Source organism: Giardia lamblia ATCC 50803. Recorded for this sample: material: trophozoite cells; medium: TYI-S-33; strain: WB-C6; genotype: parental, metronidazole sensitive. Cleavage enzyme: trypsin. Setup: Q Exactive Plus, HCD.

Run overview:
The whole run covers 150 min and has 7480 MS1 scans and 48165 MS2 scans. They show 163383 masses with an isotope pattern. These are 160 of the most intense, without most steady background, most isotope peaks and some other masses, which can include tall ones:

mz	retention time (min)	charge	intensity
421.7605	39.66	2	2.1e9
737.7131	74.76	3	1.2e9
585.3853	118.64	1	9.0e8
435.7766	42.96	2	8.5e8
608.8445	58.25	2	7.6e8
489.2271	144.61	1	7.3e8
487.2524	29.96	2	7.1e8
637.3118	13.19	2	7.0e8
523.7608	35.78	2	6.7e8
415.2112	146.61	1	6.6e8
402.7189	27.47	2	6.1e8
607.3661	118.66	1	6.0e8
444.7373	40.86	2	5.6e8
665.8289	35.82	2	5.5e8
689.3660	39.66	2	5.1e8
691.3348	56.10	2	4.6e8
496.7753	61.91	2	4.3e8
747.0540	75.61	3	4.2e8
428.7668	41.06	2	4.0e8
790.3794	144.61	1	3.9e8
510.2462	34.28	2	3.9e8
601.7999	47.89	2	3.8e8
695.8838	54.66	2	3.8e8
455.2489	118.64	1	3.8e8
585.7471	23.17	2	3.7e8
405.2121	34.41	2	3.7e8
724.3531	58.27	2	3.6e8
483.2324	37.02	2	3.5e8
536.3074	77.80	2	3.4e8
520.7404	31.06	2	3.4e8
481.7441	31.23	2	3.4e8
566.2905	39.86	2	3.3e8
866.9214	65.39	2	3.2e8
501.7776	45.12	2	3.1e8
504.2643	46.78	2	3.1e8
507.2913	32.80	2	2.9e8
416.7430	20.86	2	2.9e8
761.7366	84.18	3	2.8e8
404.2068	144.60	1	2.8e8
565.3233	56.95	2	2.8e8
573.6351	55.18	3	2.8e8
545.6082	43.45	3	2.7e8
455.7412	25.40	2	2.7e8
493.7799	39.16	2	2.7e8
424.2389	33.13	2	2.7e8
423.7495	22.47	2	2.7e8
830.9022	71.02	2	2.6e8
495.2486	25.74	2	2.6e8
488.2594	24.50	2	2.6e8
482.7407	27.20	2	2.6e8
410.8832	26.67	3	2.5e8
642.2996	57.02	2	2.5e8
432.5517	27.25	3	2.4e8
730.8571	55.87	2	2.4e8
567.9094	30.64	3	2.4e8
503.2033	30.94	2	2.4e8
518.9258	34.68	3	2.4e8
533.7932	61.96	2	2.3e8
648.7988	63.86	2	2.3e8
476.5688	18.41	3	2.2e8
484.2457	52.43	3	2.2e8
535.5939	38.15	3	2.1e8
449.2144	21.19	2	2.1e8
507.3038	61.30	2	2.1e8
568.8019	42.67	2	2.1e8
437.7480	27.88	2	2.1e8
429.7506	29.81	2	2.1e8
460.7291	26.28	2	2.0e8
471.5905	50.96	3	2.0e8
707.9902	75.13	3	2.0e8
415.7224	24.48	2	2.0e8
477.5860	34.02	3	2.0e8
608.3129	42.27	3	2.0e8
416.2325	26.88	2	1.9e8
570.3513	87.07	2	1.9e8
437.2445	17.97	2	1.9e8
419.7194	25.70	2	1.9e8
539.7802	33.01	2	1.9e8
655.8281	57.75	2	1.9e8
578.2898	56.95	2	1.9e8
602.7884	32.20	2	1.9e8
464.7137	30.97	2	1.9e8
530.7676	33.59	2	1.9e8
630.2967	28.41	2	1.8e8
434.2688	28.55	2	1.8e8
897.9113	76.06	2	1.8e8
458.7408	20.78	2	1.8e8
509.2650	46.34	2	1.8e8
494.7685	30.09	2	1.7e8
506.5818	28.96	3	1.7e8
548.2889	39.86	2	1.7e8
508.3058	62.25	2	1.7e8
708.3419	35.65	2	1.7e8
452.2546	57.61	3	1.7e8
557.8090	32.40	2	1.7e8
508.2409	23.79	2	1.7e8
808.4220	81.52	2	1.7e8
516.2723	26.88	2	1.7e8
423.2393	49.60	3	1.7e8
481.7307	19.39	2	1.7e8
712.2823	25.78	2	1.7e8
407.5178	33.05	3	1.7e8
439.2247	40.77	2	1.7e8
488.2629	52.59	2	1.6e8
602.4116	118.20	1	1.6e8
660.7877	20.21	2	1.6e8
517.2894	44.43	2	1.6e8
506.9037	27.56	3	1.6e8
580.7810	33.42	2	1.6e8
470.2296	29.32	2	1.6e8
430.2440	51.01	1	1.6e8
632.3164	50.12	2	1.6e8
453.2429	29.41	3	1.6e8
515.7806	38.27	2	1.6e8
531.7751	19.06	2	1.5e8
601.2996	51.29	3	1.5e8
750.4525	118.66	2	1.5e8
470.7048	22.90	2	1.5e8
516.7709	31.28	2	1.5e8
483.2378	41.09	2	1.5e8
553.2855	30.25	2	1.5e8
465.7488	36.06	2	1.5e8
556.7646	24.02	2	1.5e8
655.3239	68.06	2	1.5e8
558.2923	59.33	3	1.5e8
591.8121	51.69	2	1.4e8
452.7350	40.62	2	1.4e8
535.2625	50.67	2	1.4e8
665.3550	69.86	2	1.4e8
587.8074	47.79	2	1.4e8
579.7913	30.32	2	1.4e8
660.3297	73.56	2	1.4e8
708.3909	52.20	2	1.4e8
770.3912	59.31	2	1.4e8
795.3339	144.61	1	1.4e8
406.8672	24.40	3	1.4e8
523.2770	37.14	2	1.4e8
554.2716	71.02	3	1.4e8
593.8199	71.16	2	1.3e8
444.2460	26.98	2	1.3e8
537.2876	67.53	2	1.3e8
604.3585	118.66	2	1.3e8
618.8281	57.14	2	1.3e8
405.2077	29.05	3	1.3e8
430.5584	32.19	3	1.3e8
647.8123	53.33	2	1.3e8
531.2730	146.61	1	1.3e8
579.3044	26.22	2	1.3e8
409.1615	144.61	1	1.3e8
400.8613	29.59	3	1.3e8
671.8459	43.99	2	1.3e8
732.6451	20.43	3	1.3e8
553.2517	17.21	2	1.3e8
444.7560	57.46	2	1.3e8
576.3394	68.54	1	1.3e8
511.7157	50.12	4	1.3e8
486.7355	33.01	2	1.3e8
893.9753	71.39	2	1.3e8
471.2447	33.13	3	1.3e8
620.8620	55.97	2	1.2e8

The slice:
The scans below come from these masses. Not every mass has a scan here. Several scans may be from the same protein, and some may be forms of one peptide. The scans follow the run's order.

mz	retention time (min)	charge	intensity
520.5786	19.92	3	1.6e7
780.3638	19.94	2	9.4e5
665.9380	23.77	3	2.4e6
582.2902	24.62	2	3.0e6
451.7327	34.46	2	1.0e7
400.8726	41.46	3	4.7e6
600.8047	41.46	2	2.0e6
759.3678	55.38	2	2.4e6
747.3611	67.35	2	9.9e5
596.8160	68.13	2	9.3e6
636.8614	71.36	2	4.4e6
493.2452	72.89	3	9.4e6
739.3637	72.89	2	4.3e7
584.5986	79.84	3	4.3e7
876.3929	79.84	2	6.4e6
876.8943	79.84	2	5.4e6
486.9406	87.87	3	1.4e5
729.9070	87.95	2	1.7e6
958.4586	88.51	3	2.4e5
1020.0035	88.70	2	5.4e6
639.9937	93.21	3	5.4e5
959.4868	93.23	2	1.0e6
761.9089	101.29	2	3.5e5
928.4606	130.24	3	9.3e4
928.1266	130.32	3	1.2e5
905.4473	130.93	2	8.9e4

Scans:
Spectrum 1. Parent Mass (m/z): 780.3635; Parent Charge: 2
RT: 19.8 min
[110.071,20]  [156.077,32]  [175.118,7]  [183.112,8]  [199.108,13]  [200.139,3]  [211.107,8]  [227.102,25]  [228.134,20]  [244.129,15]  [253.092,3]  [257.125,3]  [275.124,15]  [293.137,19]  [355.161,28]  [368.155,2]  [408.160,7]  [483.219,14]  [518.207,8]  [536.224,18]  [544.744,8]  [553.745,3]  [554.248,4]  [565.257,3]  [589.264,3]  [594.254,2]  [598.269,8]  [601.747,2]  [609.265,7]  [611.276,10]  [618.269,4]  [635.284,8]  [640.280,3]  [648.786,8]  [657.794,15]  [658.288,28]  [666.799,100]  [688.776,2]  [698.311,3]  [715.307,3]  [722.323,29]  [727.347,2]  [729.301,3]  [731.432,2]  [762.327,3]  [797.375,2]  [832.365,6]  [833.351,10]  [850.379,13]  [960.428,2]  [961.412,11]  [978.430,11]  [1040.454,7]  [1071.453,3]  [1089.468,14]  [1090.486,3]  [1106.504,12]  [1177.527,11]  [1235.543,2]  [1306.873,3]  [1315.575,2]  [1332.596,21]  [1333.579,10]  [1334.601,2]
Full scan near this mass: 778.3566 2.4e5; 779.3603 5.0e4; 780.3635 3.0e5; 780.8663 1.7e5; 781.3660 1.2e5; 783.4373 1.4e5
Ion assignments:
110.071: imm. H
156.077: y1
199.108: int. PE-CO
200.139: a2
211.107: b2-NH3
227.102: int. PE
228.134: b2
253.092: int. DH
257.125: int. QQ
275.124: y2-H2O
293.137: y2
355.161: int. PEQ
408.160: y3
483.219: int. PEQQ
518.207: y4-H2O
536.224: y4
544.744: y9-H2O++
553.745: y9++
554.248: y9++ 13C
565.257: b5-NH3
609.265: y10-H2O++
611.276: int. PEQQQ
618.269: y10++
635.284: y5
657.794: y11-H2O++
658.288: y11-NH3++
666.799: y11++
698.311: int. PEQQQS
715.307: y12-NH3++
722.323: y6
832.365: y7-H2O
833.351: y7-NH3
850.379: y7
960.428: y8-H2O
961.412: y8-NH3
978.430: y8
1089.468: y9-NH3
1106.504: y9
1235.543: y10
1315.575: y11-NH3
1332.596: y11
Peptide matches:
1. LNPEQQQSVQDHH	99%

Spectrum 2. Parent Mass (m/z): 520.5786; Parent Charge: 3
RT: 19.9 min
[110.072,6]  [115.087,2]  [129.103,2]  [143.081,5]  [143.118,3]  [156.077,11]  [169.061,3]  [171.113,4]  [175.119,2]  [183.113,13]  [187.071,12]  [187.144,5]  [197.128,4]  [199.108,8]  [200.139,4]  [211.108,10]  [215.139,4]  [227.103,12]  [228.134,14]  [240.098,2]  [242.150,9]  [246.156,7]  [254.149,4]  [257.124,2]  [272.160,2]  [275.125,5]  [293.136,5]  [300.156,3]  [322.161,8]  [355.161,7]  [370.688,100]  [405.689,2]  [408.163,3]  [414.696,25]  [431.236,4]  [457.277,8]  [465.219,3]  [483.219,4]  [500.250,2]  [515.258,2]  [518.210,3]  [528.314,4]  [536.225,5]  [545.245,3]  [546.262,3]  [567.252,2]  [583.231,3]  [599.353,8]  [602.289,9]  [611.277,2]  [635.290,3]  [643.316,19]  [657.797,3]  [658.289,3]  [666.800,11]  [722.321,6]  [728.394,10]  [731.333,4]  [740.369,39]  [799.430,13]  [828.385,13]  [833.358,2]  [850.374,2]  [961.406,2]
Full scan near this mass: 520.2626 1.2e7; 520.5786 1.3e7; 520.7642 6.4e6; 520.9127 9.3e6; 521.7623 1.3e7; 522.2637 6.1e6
Same neutral mass as scan 1, in a different charge state and at about the same time. Recurring here: scan 1's y1, y2, y3, y4, y5, y6, y7 and y11++.
Ion assignments:
110.072: imm. H
156.077: y1
200.139: a2
211.108: b2-NH3
228.134: b2
275.125: y2-H2O
293.136: y2
408.163: y3
518.210: y4-H2O
536.225: y4
545.245: y9-NH3++
635.290: y5
657.797: y11-H2O++
658.289: y11-NH3++
666.800: y11++
722.321: y6
833.358: y7-NH3
850.374: y7
961.406: y8-NH3
Peptide matches:
1. LNPEQQQSVQDHH	99%

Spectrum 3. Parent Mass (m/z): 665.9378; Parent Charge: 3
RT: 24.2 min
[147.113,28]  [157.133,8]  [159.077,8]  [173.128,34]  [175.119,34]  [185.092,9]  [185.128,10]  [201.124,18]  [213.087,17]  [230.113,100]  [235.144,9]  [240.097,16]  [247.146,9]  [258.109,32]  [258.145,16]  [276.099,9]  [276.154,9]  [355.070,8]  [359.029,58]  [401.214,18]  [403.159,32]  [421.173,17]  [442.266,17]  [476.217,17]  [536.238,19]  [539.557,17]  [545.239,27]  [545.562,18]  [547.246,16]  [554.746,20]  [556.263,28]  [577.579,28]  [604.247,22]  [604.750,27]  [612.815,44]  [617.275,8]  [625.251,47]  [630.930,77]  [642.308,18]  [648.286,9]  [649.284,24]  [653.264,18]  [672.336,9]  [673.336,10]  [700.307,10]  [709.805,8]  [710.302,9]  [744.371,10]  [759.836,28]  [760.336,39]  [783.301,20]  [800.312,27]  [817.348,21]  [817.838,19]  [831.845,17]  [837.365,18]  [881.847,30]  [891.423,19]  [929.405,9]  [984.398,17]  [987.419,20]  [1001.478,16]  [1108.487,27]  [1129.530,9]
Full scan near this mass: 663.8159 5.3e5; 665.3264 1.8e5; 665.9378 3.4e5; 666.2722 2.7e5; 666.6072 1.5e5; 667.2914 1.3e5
Ion assignments: none
Peptide matches: not identified

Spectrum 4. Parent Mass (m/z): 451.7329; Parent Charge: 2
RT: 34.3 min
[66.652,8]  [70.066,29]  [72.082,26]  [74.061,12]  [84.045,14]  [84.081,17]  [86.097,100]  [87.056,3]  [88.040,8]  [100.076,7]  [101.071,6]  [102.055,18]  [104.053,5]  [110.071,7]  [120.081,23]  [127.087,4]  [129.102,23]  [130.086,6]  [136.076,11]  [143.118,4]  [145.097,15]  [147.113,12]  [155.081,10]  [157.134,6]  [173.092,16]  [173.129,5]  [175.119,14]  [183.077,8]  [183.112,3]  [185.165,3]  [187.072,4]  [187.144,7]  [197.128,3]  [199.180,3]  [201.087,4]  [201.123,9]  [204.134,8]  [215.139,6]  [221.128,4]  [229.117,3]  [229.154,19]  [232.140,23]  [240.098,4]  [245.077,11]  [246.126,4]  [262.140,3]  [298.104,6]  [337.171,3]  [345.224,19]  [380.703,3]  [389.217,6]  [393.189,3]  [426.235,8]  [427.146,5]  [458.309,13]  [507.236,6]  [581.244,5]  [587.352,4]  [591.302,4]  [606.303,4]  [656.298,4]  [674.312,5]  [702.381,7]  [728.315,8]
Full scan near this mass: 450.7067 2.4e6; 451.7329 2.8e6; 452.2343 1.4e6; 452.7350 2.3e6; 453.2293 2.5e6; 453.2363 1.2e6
Ion assignments:
84.045: imm. E-H2O
86.097: imm. L/I
88.040: imm. D
102.055: a1
173.092: a2
175.119: y1
183.077: b2-H2O
201.087: b2
232.140: y2
298.104: b3-H2O
345.224: y3
427.146: b4-H2O
458.309: y4
587.352: y5
702.381: y6
Peptide matches:
1. EADELIGR	99%

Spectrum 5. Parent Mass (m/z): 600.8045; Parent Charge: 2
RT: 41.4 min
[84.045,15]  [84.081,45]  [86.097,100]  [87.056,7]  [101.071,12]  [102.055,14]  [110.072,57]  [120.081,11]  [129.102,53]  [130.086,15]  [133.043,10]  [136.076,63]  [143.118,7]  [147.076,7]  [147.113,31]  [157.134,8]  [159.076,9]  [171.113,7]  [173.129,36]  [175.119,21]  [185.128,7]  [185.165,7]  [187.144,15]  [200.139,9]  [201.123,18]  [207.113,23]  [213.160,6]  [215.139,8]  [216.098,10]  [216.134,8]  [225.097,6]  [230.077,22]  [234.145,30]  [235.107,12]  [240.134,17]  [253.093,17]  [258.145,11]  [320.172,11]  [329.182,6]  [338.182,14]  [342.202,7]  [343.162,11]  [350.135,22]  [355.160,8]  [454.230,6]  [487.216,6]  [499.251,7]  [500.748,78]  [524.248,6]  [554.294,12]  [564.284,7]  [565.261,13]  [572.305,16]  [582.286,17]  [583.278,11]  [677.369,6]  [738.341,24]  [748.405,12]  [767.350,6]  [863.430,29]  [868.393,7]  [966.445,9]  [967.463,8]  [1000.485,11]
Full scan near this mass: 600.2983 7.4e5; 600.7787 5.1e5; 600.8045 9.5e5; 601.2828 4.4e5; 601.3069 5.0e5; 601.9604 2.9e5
Ion assignments:
84.081: imm. K-NH3
86.097: imm. L/I
110.072: imm. H
129.102: y1-H2O
130.086: y1-NH3
133.043: imm. C(cam)
143.118: int. AV-CO
147.113: y1
157.134: int. AL-CO
171.113: int. AV
173.129: a2
185.128: int. AL
201.123: b2
216.134: y2-H2O
225.097: int. HD-CO
234.145: y2
240.134: int. AVS-H2O
253.093: int. HD
258.145: int. AVS
320.172: b3-H2O
338.182: b3
500.748: y9++
524.248: b5
564.284: y5
677.369: y6
748.405: y7
863.430: y8
868.393: b8
967.463: b9
1000.485: y9
Peptide matches:
1. SIHDALC[Carbamidomethyl]AVSK	99%

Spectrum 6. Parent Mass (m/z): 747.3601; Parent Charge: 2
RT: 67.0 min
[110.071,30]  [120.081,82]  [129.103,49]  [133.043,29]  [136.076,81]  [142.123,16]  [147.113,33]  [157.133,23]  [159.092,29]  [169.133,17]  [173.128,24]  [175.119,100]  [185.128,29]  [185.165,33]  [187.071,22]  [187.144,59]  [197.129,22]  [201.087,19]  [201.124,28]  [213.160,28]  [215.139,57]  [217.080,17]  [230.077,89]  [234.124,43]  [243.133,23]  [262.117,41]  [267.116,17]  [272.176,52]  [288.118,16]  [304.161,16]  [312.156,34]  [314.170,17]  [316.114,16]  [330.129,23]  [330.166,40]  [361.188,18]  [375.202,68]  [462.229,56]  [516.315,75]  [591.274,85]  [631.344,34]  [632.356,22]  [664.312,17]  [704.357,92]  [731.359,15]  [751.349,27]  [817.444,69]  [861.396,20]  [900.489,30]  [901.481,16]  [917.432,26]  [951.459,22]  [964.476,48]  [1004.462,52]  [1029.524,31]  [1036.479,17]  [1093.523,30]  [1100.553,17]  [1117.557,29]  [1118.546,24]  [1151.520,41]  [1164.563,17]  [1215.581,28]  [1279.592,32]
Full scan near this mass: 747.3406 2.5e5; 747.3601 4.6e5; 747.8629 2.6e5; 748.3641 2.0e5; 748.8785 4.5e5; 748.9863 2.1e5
Ion assignments:
175.119: y1
187.144: a2
197.129: b2-H2O
215.139: b2
288.118: int. TDA
304.161: y2
312.156: b3-H2O
316.114: int. DAE
330.166: b3
361.188: y3
462.229: y4
591.274: y5
704.357: y6
817.444: y7
964.476: y8
1029.524: y9-CH4SO
1093.523: y9
1100.553: y10-CH4SO
1164.563: y10
1215.581: y11-CH4SO
1279.592: y11
Peptide matches:
1. LTDAEM[Oxidation]LLETGER	99%

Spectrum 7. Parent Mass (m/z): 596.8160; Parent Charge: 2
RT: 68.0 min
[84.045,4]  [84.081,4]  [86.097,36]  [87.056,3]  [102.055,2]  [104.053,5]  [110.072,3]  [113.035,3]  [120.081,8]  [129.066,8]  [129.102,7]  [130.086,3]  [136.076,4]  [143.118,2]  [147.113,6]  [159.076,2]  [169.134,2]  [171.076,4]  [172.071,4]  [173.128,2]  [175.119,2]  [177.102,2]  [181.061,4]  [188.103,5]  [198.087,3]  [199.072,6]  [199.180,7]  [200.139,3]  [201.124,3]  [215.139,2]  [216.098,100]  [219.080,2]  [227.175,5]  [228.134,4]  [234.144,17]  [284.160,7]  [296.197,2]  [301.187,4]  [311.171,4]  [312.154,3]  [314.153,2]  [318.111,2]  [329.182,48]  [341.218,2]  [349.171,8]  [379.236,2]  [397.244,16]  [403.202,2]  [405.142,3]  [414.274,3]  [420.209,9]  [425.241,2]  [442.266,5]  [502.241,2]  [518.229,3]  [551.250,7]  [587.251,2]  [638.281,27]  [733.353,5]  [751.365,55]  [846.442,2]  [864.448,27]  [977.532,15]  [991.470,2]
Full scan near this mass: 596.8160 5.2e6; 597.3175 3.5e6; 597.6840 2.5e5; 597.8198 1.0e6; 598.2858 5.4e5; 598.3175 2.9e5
Ion assignments:
84.081: imm. K-NH3
86.097: imm. L/I
87.056: imm. N
104.053: imm. M
129.102: y1-H2O
130.086: y1-NH3
147.113: y1
173.128: int. LS-CO
188.103: a2
198.087: b2-H2O
199.072: b2-NH3
199.180: int. LI-CO
200.139: int. NL-CO
201.124: int. LS
216.098: b2
219.080: int. SM
227.175: int. LI
228.134: int. NL
234.144: y2
301.187: a3
311.171: b3-H2O
312.154: b3-NH3
318.111: int. MAD
329.182: b3
341.218: int. NLI
349.171: y3
403.202: int. LSMA
405.142: int. SMAD
414.274: a4
420.209: y4
425.241: b4-NH3
442.266: b4
551.250: y5
638.281: y6
733.353: y7-H2O
751.365: y7
846.442: y8-H2O
864.448: y8
977.532: y9
Peptide matches:
1. TNLILSMADSK	99%

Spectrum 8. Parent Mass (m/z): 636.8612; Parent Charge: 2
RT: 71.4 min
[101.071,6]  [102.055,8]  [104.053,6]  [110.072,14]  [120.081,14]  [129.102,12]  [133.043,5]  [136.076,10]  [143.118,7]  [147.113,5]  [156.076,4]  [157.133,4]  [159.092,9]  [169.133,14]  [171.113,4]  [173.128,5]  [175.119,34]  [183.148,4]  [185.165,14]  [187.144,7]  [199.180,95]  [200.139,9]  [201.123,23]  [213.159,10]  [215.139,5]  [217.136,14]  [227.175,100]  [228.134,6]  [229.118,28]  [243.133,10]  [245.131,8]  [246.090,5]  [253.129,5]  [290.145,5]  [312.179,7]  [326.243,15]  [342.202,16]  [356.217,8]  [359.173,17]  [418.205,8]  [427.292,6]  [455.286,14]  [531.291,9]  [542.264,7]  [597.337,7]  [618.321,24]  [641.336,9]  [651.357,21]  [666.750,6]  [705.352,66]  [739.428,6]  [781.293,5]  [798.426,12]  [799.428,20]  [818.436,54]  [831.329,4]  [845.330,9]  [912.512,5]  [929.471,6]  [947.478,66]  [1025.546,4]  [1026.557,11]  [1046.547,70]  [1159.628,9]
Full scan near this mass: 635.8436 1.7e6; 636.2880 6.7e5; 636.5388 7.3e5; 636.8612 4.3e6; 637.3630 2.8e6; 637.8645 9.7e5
Ion assignments:
101.071: imm. Q
102.055: imm. E
173.128: int. LS-CO
175.119: y1
185.165: int. LV-CO
199.180: a2
201.123: int. LS
213.159: int. LV
215.139: int. EL-CO
227.175: b2
229.118: int. VE
243.133: int. EL
290.145: y2
326.243: b3
342.202: int. LVE
418.205: y3
427.292: a4
455.286: b4
531.291: y4
618.321: y5
705.352: y6
818.436: y7
929.471: y8-H2O
947.478: y8
1046.547: y9
1159.628: y10
Peptide matches:
1. ILVELSSLQDR	99%

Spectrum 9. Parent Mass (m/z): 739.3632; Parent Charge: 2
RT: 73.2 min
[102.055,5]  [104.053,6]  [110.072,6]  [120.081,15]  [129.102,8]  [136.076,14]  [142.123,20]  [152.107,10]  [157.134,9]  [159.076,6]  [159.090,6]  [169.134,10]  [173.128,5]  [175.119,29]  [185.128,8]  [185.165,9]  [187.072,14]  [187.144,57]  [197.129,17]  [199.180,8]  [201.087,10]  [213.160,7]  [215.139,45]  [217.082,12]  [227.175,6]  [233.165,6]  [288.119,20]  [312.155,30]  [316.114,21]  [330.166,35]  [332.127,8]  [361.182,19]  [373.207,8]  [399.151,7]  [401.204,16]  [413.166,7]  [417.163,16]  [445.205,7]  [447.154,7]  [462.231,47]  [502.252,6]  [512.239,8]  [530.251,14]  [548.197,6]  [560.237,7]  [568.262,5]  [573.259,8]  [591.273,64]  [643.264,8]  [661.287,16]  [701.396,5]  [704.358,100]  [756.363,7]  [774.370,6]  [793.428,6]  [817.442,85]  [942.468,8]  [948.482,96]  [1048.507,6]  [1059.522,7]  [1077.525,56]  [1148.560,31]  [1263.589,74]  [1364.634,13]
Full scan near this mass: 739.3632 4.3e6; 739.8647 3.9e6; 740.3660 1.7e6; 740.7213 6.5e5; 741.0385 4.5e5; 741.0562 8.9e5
Relative to scan 6, this peptide measures about 15.99 Da lighter. Shared peaks include scan 6's b2, b3, y1, y3, y4, y5, y6 and y7. Shifted by that mass: scan 6's y8 to 948.482, y9 to 1077.525, y10 to 1148.560, y11 to 1263.589.
Ion assignments:
102.055: imm. E
104.053: imm. M
159.076: int. TG
175.119: y1
187.072: int. DA
187.144: a2
197.129: b2-H2O
199.180: int. LL-CO
201.087: int. AE
215.139: b2
217.082: int. TD
227.175: int. LL
288.119: int. TDA
312.155: b3-H2O
316.114: int. DAE
330.166: b3
332.127: int. AEM
361.182: y3
373.207: a4
401.204: b4
417.163: int. TDAE
445.205: y4-NH3
447.154: int. DAEM
462.231: y4
502.252: a5
512.239: b5-H2O
530.251: b5
573.259: y5-H2O
591.273: y5
661.287: b6
704.358: y6
756.363: b7-H2O
774.370: b7
817.442: y7
948.482: y8
1059.522: y9-H2O
1077.525: y9
1148.560: y10
1263.589: y11
1364.634: y12
Peptide matches:
1. LTDAEMLLETGER	99%

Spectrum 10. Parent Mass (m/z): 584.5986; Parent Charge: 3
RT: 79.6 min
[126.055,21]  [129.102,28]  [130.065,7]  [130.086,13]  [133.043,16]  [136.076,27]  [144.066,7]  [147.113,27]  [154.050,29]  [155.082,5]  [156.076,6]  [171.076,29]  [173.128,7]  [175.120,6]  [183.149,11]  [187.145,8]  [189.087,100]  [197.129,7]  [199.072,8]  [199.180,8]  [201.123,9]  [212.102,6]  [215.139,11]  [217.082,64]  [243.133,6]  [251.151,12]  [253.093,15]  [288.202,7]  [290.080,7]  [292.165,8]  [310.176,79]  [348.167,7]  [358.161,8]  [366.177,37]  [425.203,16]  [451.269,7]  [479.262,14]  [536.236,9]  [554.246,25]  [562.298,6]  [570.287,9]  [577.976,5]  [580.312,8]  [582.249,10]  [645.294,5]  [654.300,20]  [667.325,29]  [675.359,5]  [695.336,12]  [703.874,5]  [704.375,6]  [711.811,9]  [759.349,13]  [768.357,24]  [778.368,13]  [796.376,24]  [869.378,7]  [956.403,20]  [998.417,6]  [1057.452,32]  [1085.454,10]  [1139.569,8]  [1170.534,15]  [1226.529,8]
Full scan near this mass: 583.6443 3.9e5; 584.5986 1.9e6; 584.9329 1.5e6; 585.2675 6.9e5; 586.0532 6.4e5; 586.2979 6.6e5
Ion assignments:
129.102: y1-H2O
130.086: y1-NH3
133.043: imm. C(cam)
136.076: imm. Y
147.113: y1
187.145: int. LT-CO
189.087: a2
197.129: int. LT-H2O
199.072: b2-H2O
215.139: int. LT
217.082: b2
243.133: int. EL
251.151: int. HL
253.093: int. DH
290.080: int. C[Carbamidomethyl]E
292.165: y2-H2O
310.176: y2
348.167: b6++
358.161: int. ELD
366.177: int. LDH
425.203: y3
479.262: int. LDHL
536.236: y4-H2O
554.246: y4
582.249: b5
645.294: y10-H2O++
654.300: y10++
667.325: y5
695.336: b6
711.811: y11++
759.349: y12-H2O++
768.357: y12++
778.368: b7-H2O
796.376: b7
1057.452: y8
1085.454: b9
1170.534: y9
Peptide matches:
1. SELDHLTC[Carbamidomethyl]ELEDYK	99%

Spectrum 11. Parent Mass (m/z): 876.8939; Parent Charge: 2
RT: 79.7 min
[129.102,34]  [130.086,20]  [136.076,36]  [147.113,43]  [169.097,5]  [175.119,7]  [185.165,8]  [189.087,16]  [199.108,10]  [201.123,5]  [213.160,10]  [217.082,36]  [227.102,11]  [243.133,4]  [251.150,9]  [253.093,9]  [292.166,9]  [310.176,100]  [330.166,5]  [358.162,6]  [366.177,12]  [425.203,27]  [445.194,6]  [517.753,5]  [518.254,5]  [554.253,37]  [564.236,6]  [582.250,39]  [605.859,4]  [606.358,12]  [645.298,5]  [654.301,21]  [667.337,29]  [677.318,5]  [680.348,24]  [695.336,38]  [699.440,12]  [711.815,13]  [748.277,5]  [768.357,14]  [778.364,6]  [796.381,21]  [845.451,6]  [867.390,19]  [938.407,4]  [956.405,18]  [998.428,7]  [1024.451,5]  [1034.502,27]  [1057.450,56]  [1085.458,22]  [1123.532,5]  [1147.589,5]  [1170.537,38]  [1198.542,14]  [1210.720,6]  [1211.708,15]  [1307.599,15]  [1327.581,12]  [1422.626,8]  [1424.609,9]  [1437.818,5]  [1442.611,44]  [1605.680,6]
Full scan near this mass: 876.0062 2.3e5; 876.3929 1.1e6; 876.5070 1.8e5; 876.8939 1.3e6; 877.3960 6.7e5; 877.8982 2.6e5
Ion assignments:
129.102: y1-H2O
130.086: y1-NH3
136.076: imm. Y
147.113: y1
189.087: a2
217.082: b2
243.133: int. EL
251.150: int. HL
253.093: int. DH
292.166: y2-H2O
310.176: y2
330.166: b3
358.162: int. ELD
366.177: int. LDH
425.203: y3
445.194: b4
564.236: b5-H2O
582.250: b5
645.298: y10-H2O++
654.301: y10++
667.337: y5
695.336: b6
711.815: y11++
768.357: y12++
796.381: b7
867.390: prec-H2O++
938.407: b8-H2O
1057.450: y8
1085.458: b9
1170.537: y9
1198.542: b10
1307.599: y10
1327.581: b11
1422.626: y11
1424.609: b12-H2O
1442.611: b12
1605.680: b13
Peptide matches:
1. SELDHLTC[Carbamidomethyl]ELEDYK picked at isotope +1	99%

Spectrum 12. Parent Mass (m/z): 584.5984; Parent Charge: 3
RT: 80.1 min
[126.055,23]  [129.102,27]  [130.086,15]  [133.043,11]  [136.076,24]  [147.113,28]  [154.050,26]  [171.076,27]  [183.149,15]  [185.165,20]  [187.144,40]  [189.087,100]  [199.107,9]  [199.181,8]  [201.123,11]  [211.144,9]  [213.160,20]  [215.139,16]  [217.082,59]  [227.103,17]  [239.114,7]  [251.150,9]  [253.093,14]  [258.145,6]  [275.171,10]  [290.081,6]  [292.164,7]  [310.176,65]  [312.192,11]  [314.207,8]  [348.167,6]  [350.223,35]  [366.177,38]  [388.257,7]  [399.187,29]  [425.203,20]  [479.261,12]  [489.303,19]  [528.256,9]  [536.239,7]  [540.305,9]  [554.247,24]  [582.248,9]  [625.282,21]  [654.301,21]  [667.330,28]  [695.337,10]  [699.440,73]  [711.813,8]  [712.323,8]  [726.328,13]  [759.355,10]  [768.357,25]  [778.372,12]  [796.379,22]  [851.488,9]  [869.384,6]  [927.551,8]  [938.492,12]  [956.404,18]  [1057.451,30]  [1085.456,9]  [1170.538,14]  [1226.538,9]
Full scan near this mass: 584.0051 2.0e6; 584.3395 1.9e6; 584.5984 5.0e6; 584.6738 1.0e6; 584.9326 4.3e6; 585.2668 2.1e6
Same precursor as scan 10. The peaks in common include scan 10's y3, y4, y5, y8, y9, y10++, y11++ and y12++.
Ion assignments:
129.102: y1-H2O
130.086: y1-NH3
133.043: imm. C(cam)
136.076: imm. Y
147.113: y1
187.144: int. LT-CO
189.087: a2
215.139: int. LT
217.082: b2
251.150: int. HL
253.093: int. DH
290.081: int. C[Carbamidomethyl]E
292.164: y2-H2O
310.176: y2
366.177: int. LDH
425.203: y3
479.261: int. LDHL
536.239: y4-H2O
554.247: y4
582.248: b5
654.301: y10++
667.330: y5
695.337: b6
711.813: y11++
759.355: y12-H2O++
768.357: y12++
778.372: b7-H2O
796.379: b7
1057.451: y8
1085.456: b9
1170.538: y9
Peptide matches:
1. SELDHLTC[Carbamidomethyl]ELEDYK	99%

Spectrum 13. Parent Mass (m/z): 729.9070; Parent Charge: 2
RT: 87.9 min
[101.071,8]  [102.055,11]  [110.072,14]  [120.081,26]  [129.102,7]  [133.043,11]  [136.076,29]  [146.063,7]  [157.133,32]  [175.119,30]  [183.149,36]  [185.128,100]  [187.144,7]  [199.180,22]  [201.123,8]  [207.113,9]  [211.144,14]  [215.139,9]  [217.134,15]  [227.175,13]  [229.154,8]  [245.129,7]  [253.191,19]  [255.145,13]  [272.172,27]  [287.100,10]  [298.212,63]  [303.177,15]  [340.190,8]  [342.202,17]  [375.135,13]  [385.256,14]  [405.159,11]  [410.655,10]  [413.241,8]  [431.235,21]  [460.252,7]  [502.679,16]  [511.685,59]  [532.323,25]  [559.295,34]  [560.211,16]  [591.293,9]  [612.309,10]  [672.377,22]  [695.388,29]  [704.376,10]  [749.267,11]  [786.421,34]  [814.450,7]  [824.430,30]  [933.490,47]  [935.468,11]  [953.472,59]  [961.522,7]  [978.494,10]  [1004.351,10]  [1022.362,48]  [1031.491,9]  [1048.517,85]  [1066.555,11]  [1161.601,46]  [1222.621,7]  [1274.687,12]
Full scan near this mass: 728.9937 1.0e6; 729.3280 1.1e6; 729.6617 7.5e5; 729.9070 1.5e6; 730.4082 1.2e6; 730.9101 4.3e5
Ion assignments:
101.071: imm. Q
120.081: imm. F
157.133: a2
175.119: y1
185.128: b2
199.180: int. LL-CO
227.175: int. LL
298.212: b3
303.177: y2
342.202: int. LLD
413.241: int. ALLD
431.235: y3
559.295: y4
672.377: y5
786.421: y6
933.490: y7
1031.491: y8-NH3
1048.517: y8
1161.601: y9
1274.687: y10
Peptide matches:
1. IALLDFNLQQQR	99%

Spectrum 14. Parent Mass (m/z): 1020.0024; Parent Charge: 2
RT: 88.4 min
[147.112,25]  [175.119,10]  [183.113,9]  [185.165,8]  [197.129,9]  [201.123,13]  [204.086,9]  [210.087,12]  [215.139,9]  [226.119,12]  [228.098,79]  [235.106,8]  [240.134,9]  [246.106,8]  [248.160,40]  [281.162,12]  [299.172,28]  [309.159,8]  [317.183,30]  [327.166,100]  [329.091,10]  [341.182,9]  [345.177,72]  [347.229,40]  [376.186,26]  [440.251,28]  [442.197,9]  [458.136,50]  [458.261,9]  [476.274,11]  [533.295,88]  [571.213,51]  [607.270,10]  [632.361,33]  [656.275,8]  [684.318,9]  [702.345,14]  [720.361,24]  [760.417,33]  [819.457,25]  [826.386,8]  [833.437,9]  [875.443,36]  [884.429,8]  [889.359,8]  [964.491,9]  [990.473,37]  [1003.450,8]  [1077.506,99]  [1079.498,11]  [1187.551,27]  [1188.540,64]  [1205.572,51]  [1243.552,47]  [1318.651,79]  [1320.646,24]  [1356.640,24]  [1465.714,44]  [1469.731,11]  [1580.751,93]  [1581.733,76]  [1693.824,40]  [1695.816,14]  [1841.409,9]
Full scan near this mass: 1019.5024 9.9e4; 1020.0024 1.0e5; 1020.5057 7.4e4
Ion assignments: none
Peptide matches: no peptide assigned

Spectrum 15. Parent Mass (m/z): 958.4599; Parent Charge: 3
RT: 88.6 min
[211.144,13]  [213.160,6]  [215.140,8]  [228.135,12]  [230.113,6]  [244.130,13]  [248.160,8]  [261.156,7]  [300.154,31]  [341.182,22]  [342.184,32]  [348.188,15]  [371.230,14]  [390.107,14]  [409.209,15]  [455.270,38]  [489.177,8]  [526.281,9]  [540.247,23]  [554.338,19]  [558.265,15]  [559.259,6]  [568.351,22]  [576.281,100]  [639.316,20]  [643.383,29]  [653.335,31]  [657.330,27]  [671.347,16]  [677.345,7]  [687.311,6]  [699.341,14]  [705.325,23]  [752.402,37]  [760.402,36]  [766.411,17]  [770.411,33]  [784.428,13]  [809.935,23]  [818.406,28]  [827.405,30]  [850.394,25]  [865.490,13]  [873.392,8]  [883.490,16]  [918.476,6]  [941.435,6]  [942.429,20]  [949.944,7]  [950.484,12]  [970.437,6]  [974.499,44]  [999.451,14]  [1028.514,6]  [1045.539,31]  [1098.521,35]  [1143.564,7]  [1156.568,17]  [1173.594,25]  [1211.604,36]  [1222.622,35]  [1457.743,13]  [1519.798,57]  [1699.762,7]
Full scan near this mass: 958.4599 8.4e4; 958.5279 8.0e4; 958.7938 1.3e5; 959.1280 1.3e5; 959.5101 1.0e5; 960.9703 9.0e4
Ion assignments:
213.160: int. VI
228.135: int. VQ
244.130: y2-NH3
261.156: y2
348.188: y3
390.107: int. C[Carbamidomethyl]DN
489.177: int. C[Carbamidomethyl]DNV
558.265: y5-H2O
559.259: y5-NH3
576.281: y5
671.347: a6
687.311: y6-H2O
699.341: b6
705.325: y6
818.406: y7
827.405: b7
850.394: b15++
941.435: b17-NH3++
942.429: b8
949.944: b17++
974.499: y9
999.451: b9
1028.514: y10-NH3
1045.539: y10
1098.521: b10
1156.568: y11-NH3
1173.594: y11
1211.604: b11
1699.762: b15
Peptide matches:
1. HYGLDLQN[Deamidated]GVIC[Carbamidomethyl]DNVQAGVLEPMSNK picked at isotope +1	90%

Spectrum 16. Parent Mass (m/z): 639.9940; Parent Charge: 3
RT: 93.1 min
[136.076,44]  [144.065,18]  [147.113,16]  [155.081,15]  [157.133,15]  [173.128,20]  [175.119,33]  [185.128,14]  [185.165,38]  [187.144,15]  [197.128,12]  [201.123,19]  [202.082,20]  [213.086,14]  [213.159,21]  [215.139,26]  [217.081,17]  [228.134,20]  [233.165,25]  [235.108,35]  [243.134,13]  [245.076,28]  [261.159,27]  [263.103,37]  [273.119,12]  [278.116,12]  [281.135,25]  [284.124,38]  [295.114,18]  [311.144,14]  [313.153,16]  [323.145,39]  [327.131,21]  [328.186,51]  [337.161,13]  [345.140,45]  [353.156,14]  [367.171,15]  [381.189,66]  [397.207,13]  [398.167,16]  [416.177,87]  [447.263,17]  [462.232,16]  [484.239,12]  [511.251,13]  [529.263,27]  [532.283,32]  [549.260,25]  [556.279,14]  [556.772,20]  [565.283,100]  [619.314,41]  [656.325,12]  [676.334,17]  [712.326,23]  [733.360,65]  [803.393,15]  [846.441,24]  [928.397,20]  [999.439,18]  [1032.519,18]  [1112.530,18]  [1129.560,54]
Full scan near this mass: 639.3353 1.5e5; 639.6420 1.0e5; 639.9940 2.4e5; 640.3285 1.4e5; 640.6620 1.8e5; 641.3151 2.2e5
Ion assignments:
144.065: b1
155.081: int. PG
157.133: int. AI-CO
175.119: y1
185.128: int. AI
202.082: int. SN
213.086: b2-H2O
215.139: int. EL-CO
228.134: int. LN
233.165: int. IF-CO
243.134: int. EL
261.159: int. IF
273.119: int. SNA
284.124: int. PGE
327.131: b3-H2O
345.140: b3
397.207: int. LPGE
398.167: b4-H2O
416.177: b4
511.251: b5-H2O
529.263: b5
532.283: y5
556.279: y11-H2O++
556.772: y11-NH3++
565.283: y11++
619.314: y6
676.334: b6
733.360: y7
846.441: y8
1112.530: y11-NH3
1129.560: y11
Peptide matches:
1. [Acetyl]-TSNAIFLPGELNSGNSVR	99%

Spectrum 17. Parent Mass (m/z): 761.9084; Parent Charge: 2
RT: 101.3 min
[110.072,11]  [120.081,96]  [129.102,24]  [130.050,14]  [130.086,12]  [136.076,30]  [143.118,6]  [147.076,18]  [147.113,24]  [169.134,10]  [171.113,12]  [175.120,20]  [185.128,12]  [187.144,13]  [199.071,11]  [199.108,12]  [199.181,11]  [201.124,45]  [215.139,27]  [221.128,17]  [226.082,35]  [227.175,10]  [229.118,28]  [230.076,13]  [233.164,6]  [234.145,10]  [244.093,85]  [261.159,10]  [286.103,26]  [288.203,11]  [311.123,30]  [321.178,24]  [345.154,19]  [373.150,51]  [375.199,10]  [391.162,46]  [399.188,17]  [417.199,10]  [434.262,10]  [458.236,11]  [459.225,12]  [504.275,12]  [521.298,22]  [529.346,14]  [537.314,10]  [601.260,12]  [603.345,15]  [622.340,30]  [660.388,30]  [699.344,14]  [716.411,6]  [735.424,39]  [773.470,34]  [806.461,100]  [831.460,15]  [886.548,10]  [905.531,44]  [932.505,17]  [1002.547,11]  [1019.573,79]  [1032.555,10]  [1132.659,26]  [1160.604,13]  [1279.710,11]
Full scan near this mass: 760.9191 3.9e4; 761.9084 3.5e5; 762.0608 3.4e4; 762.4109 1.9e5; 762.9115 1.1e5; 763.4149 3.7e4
Ion assignments:
120.081: imm. F
129.102: y1-H2O
130.086: y1-NH3
143.118: int. VA-CO
147.113: y1
171.113: int. VA
185.128: int. AL
187.144: int. LT-CO
201.124: int. SL
215.139: int. LT
226.082: b2-H2O
233.164: int. FL-CO
234.145: y2
244.093: b2
261.159: int. FL
321.178: y3
373.150: b3-H2O
375.199: int. NFL
391.162: b3
434.262: y4
521.298: y5
601.260: b5-NH3
622.340: y6
699.344: b6-H2O
735.424: y7
806.461: y8
905.531: y9
1002.547: y10-NH3
1019.573: y10
1132.659: y11
Peptide matches:
1. ENFLNVALTSLSSK	99%

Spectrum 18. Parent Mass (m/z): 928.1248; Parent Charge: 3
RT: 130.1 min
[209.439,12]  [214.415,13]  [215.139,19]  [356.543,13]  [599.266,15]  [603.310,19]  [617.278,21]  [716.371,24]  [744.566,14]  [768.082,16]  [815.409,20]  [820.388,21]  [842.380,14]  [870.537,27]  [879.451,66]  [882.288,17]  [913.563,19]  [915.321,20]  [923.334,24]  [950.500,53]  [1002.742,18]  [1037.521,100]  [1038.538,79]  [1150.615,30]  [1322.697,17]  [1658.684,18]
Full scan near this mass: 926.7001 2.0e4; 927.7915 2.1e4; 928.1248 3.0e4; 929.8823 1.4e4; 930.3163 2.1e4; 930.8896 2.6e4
Ion assignments:
215.139: b2
599.266: b6-H2O
603.310: y5
617.278: b6
815.409: b8
879.451: y7
950.500: y8
1037.521: y9
1150.615: y10
1322.697: y12
Peptide matches:
1. TLESDAVVAGGGC[Carbamidomethyl]IETALSAYLEEVAR picked at isotope +1	90%

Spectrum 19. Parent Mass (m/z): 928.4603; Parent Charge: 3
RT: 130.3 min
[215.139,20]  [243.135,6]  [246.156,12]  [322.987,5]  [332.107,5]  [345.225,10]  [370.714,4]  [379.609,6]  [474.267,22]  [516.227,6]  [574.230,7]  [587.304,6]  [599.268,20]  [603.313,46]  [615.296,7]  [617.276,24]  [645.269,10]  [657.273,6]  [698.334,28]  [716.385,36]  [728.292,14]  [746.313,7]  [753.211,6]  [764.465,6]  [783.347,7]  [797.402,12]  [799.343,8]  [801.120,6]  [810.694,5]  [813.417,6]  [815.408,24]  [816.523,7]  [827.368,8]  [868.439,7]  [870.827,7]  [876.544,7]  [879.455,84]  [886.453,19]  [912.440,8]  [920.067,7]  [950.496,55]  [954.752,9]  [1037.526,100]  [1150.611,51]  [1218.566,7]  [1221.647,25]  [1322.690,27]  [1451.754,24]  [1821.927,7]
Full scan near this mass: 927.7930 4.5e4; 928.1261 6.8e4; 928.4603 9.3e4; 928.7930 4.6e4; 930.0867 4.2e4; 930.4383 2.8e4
Ion assignments:
215.139: b2
243.135: int. LE
246.156: y2
332.107: int. ESD
345.225: y3
474.267: y4
599.268: b6-H2O
603.313: y5
617.276: b6
698.334: b7-H2O
797.402: b8-H2O
815.408: b8
868.439: b9-H2O
879.455: y7
886.453: b9
950.496: y8
1037.526: y9
1150.611: y10
1221.647: y11
1322.690: y12
Peptide matches:
1. TLESDAVVAGGGC[Carbamidomethyl]IETALSAYLEEVAR picked at isotope +2	99%

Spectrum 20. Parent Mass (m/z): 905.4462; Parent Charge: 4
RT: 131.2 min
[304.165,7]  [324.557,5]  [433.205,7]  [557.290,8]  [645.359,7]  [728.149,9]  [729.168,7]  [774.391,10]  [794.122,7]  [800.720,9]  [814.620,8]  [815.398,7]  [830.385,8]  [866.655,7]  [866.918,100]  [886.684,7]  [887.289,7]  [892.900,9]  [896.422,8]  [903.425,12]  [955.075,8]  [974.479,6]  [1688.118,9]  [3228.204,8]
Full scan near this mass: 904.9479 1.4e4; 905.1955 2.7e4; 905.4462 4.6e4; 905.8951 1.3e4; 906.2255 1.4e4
Ion assignments:
304.165: y2
433.205: y3
557.290: b6
645.359: y5
774.391: y6
866.918: y15++
903.425: y7
974.479: y8
Peptide matches:
1. VTGGEILGTLADLDGEETLPPSC[Carbamidomethyl]LGFAEEVIEER picked at isotope +2	60%

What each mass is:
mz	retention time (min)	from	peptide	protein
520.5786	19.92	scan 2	LNPEQQQSVQDHH	T-complex protein 1 subunit alpha (E2RTR0)
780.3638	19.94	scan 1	LNPEQQQSVQDHH	T-complex protein 1 subunit alpha (E2RTR0)
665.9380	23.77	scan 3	unassigned	-
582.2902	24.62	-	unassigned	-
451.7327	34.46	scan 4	EADELIGR	T-complex protein 1 subunit alpha (E2RTR0)
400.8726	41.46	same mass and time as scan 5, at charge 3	SIHDALC[Carbamidomethyl]AVSK	T-complex protein 1 subunit alpha (E2RTR0)
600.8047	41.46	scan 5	SIHDALC[Carbamidomethyl]AVSK	T-complex protein 1 subunit alpha (E2RTR0)
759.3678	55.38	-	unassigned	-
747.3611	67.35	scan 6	LTDAEM[Oxidation]LLETGER	Ankyrin repeat protein 1 (A8BXV9)
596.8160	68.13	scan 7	TNLILSMADSK	Ankyrin repeat protein 1 (A8BXV9)
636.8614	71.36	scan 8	ILVELSSLQDR	T-complex protein 1 subunit alpha (E2RTR0)
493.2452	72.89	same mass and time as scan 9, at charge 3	LTDAEMLLETGER	Ankyrin repeat protein 1 (A8BXV9)
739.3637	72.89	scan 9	LTDAEMLLETGER	Ankyrin repeat protein 1 (A8BXV9)
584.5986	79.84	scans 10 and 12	SELDHLTC[Carbamidomethyl]ELEDYK	Ankyrin repeat protein 1 (A8BXV9)
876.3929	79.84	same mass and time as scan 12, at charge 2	SELDHLTC[Carbamidomethyl]ELEDYK	Ankyrin repeat protein 1 (A8BXV9)
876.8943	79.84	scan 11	SELDHLTC[Carbamidomethyl]ELEDYK picked at isotope +1	Ankyrin repeat protein 1 (A8BXV9)
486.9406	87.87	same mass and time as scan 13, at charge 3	IALLDFNLQQQR	T-complex protein 1 subunit alpha (E2RTR0)
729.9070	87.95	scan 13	IALLDFNLQQQR	T-complex protein 1 subunit alpha (E2RTR0)
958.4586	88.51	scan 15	HYGLDLQN[Deamidated]GVIC[Carbamidomethyl]DNVQAGVLEPMSNK picked at isotope +1	T-complex protein 1 subunit alpha (E2RTR0)
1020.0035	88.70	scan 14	unassigned	-
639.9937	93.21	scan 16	[Acetyl]-TSNAIFLPGELNSGNSVR	T-complex protein 1 subunit alpha (E2RTR0)
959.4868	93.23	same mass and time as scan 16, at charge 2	[Acetyl]-TSNAIFLPGELNSGNSVR	T-complex protein 1 subunit alpha (E2RTR0)
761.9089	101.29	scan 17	ENFLNVALTSLSSK	T-complex protein 1 subunit alpha (E2RTR0)
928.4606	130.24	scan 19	TLESDAVVAGGGC[Carbamidomethyl]IETALSAYLEEVAR picked at isotope +2	T-complex protein 1 subunit alpha (E2RTR0)
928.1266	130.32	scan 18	TLESDAVVAGGGC[Carbamidomethyl]IETALSAYLEEVAR picked at isotope +1	T-complex protein 1 subunit alpha (E2RTR0)
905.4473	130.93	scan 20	VTGGEILGTLADLDGEETLPPSC[Carbamidomethyl]LGFAEEVIEER picked at isotope +2 (uncertain)	T-complex protein 1 subunit alpha (E2RTR0), if the peptide is right

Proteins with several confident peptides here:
- Scans 1, 2, 4, 5, 8, 13, 15, 16, 17, 18 and 19: 9 peptides of T-complex protein 1 subunit alpha (GL50803_0091919, E2RTR0). These scans cover residues 2-19, 75-85, 104-111, 147-160, 235-246, 392-429, 490-515 and 538-550 of its 550 residues. Scan 20 may belong here too.
- Scans 6, 7, 9, 10, 11 and 12: 3 peptides of Ankyrin repeat protein 1 (GL50803_009030, A8BXV9). These scans cover residues 289-302 and 305-328 of its 330 residues.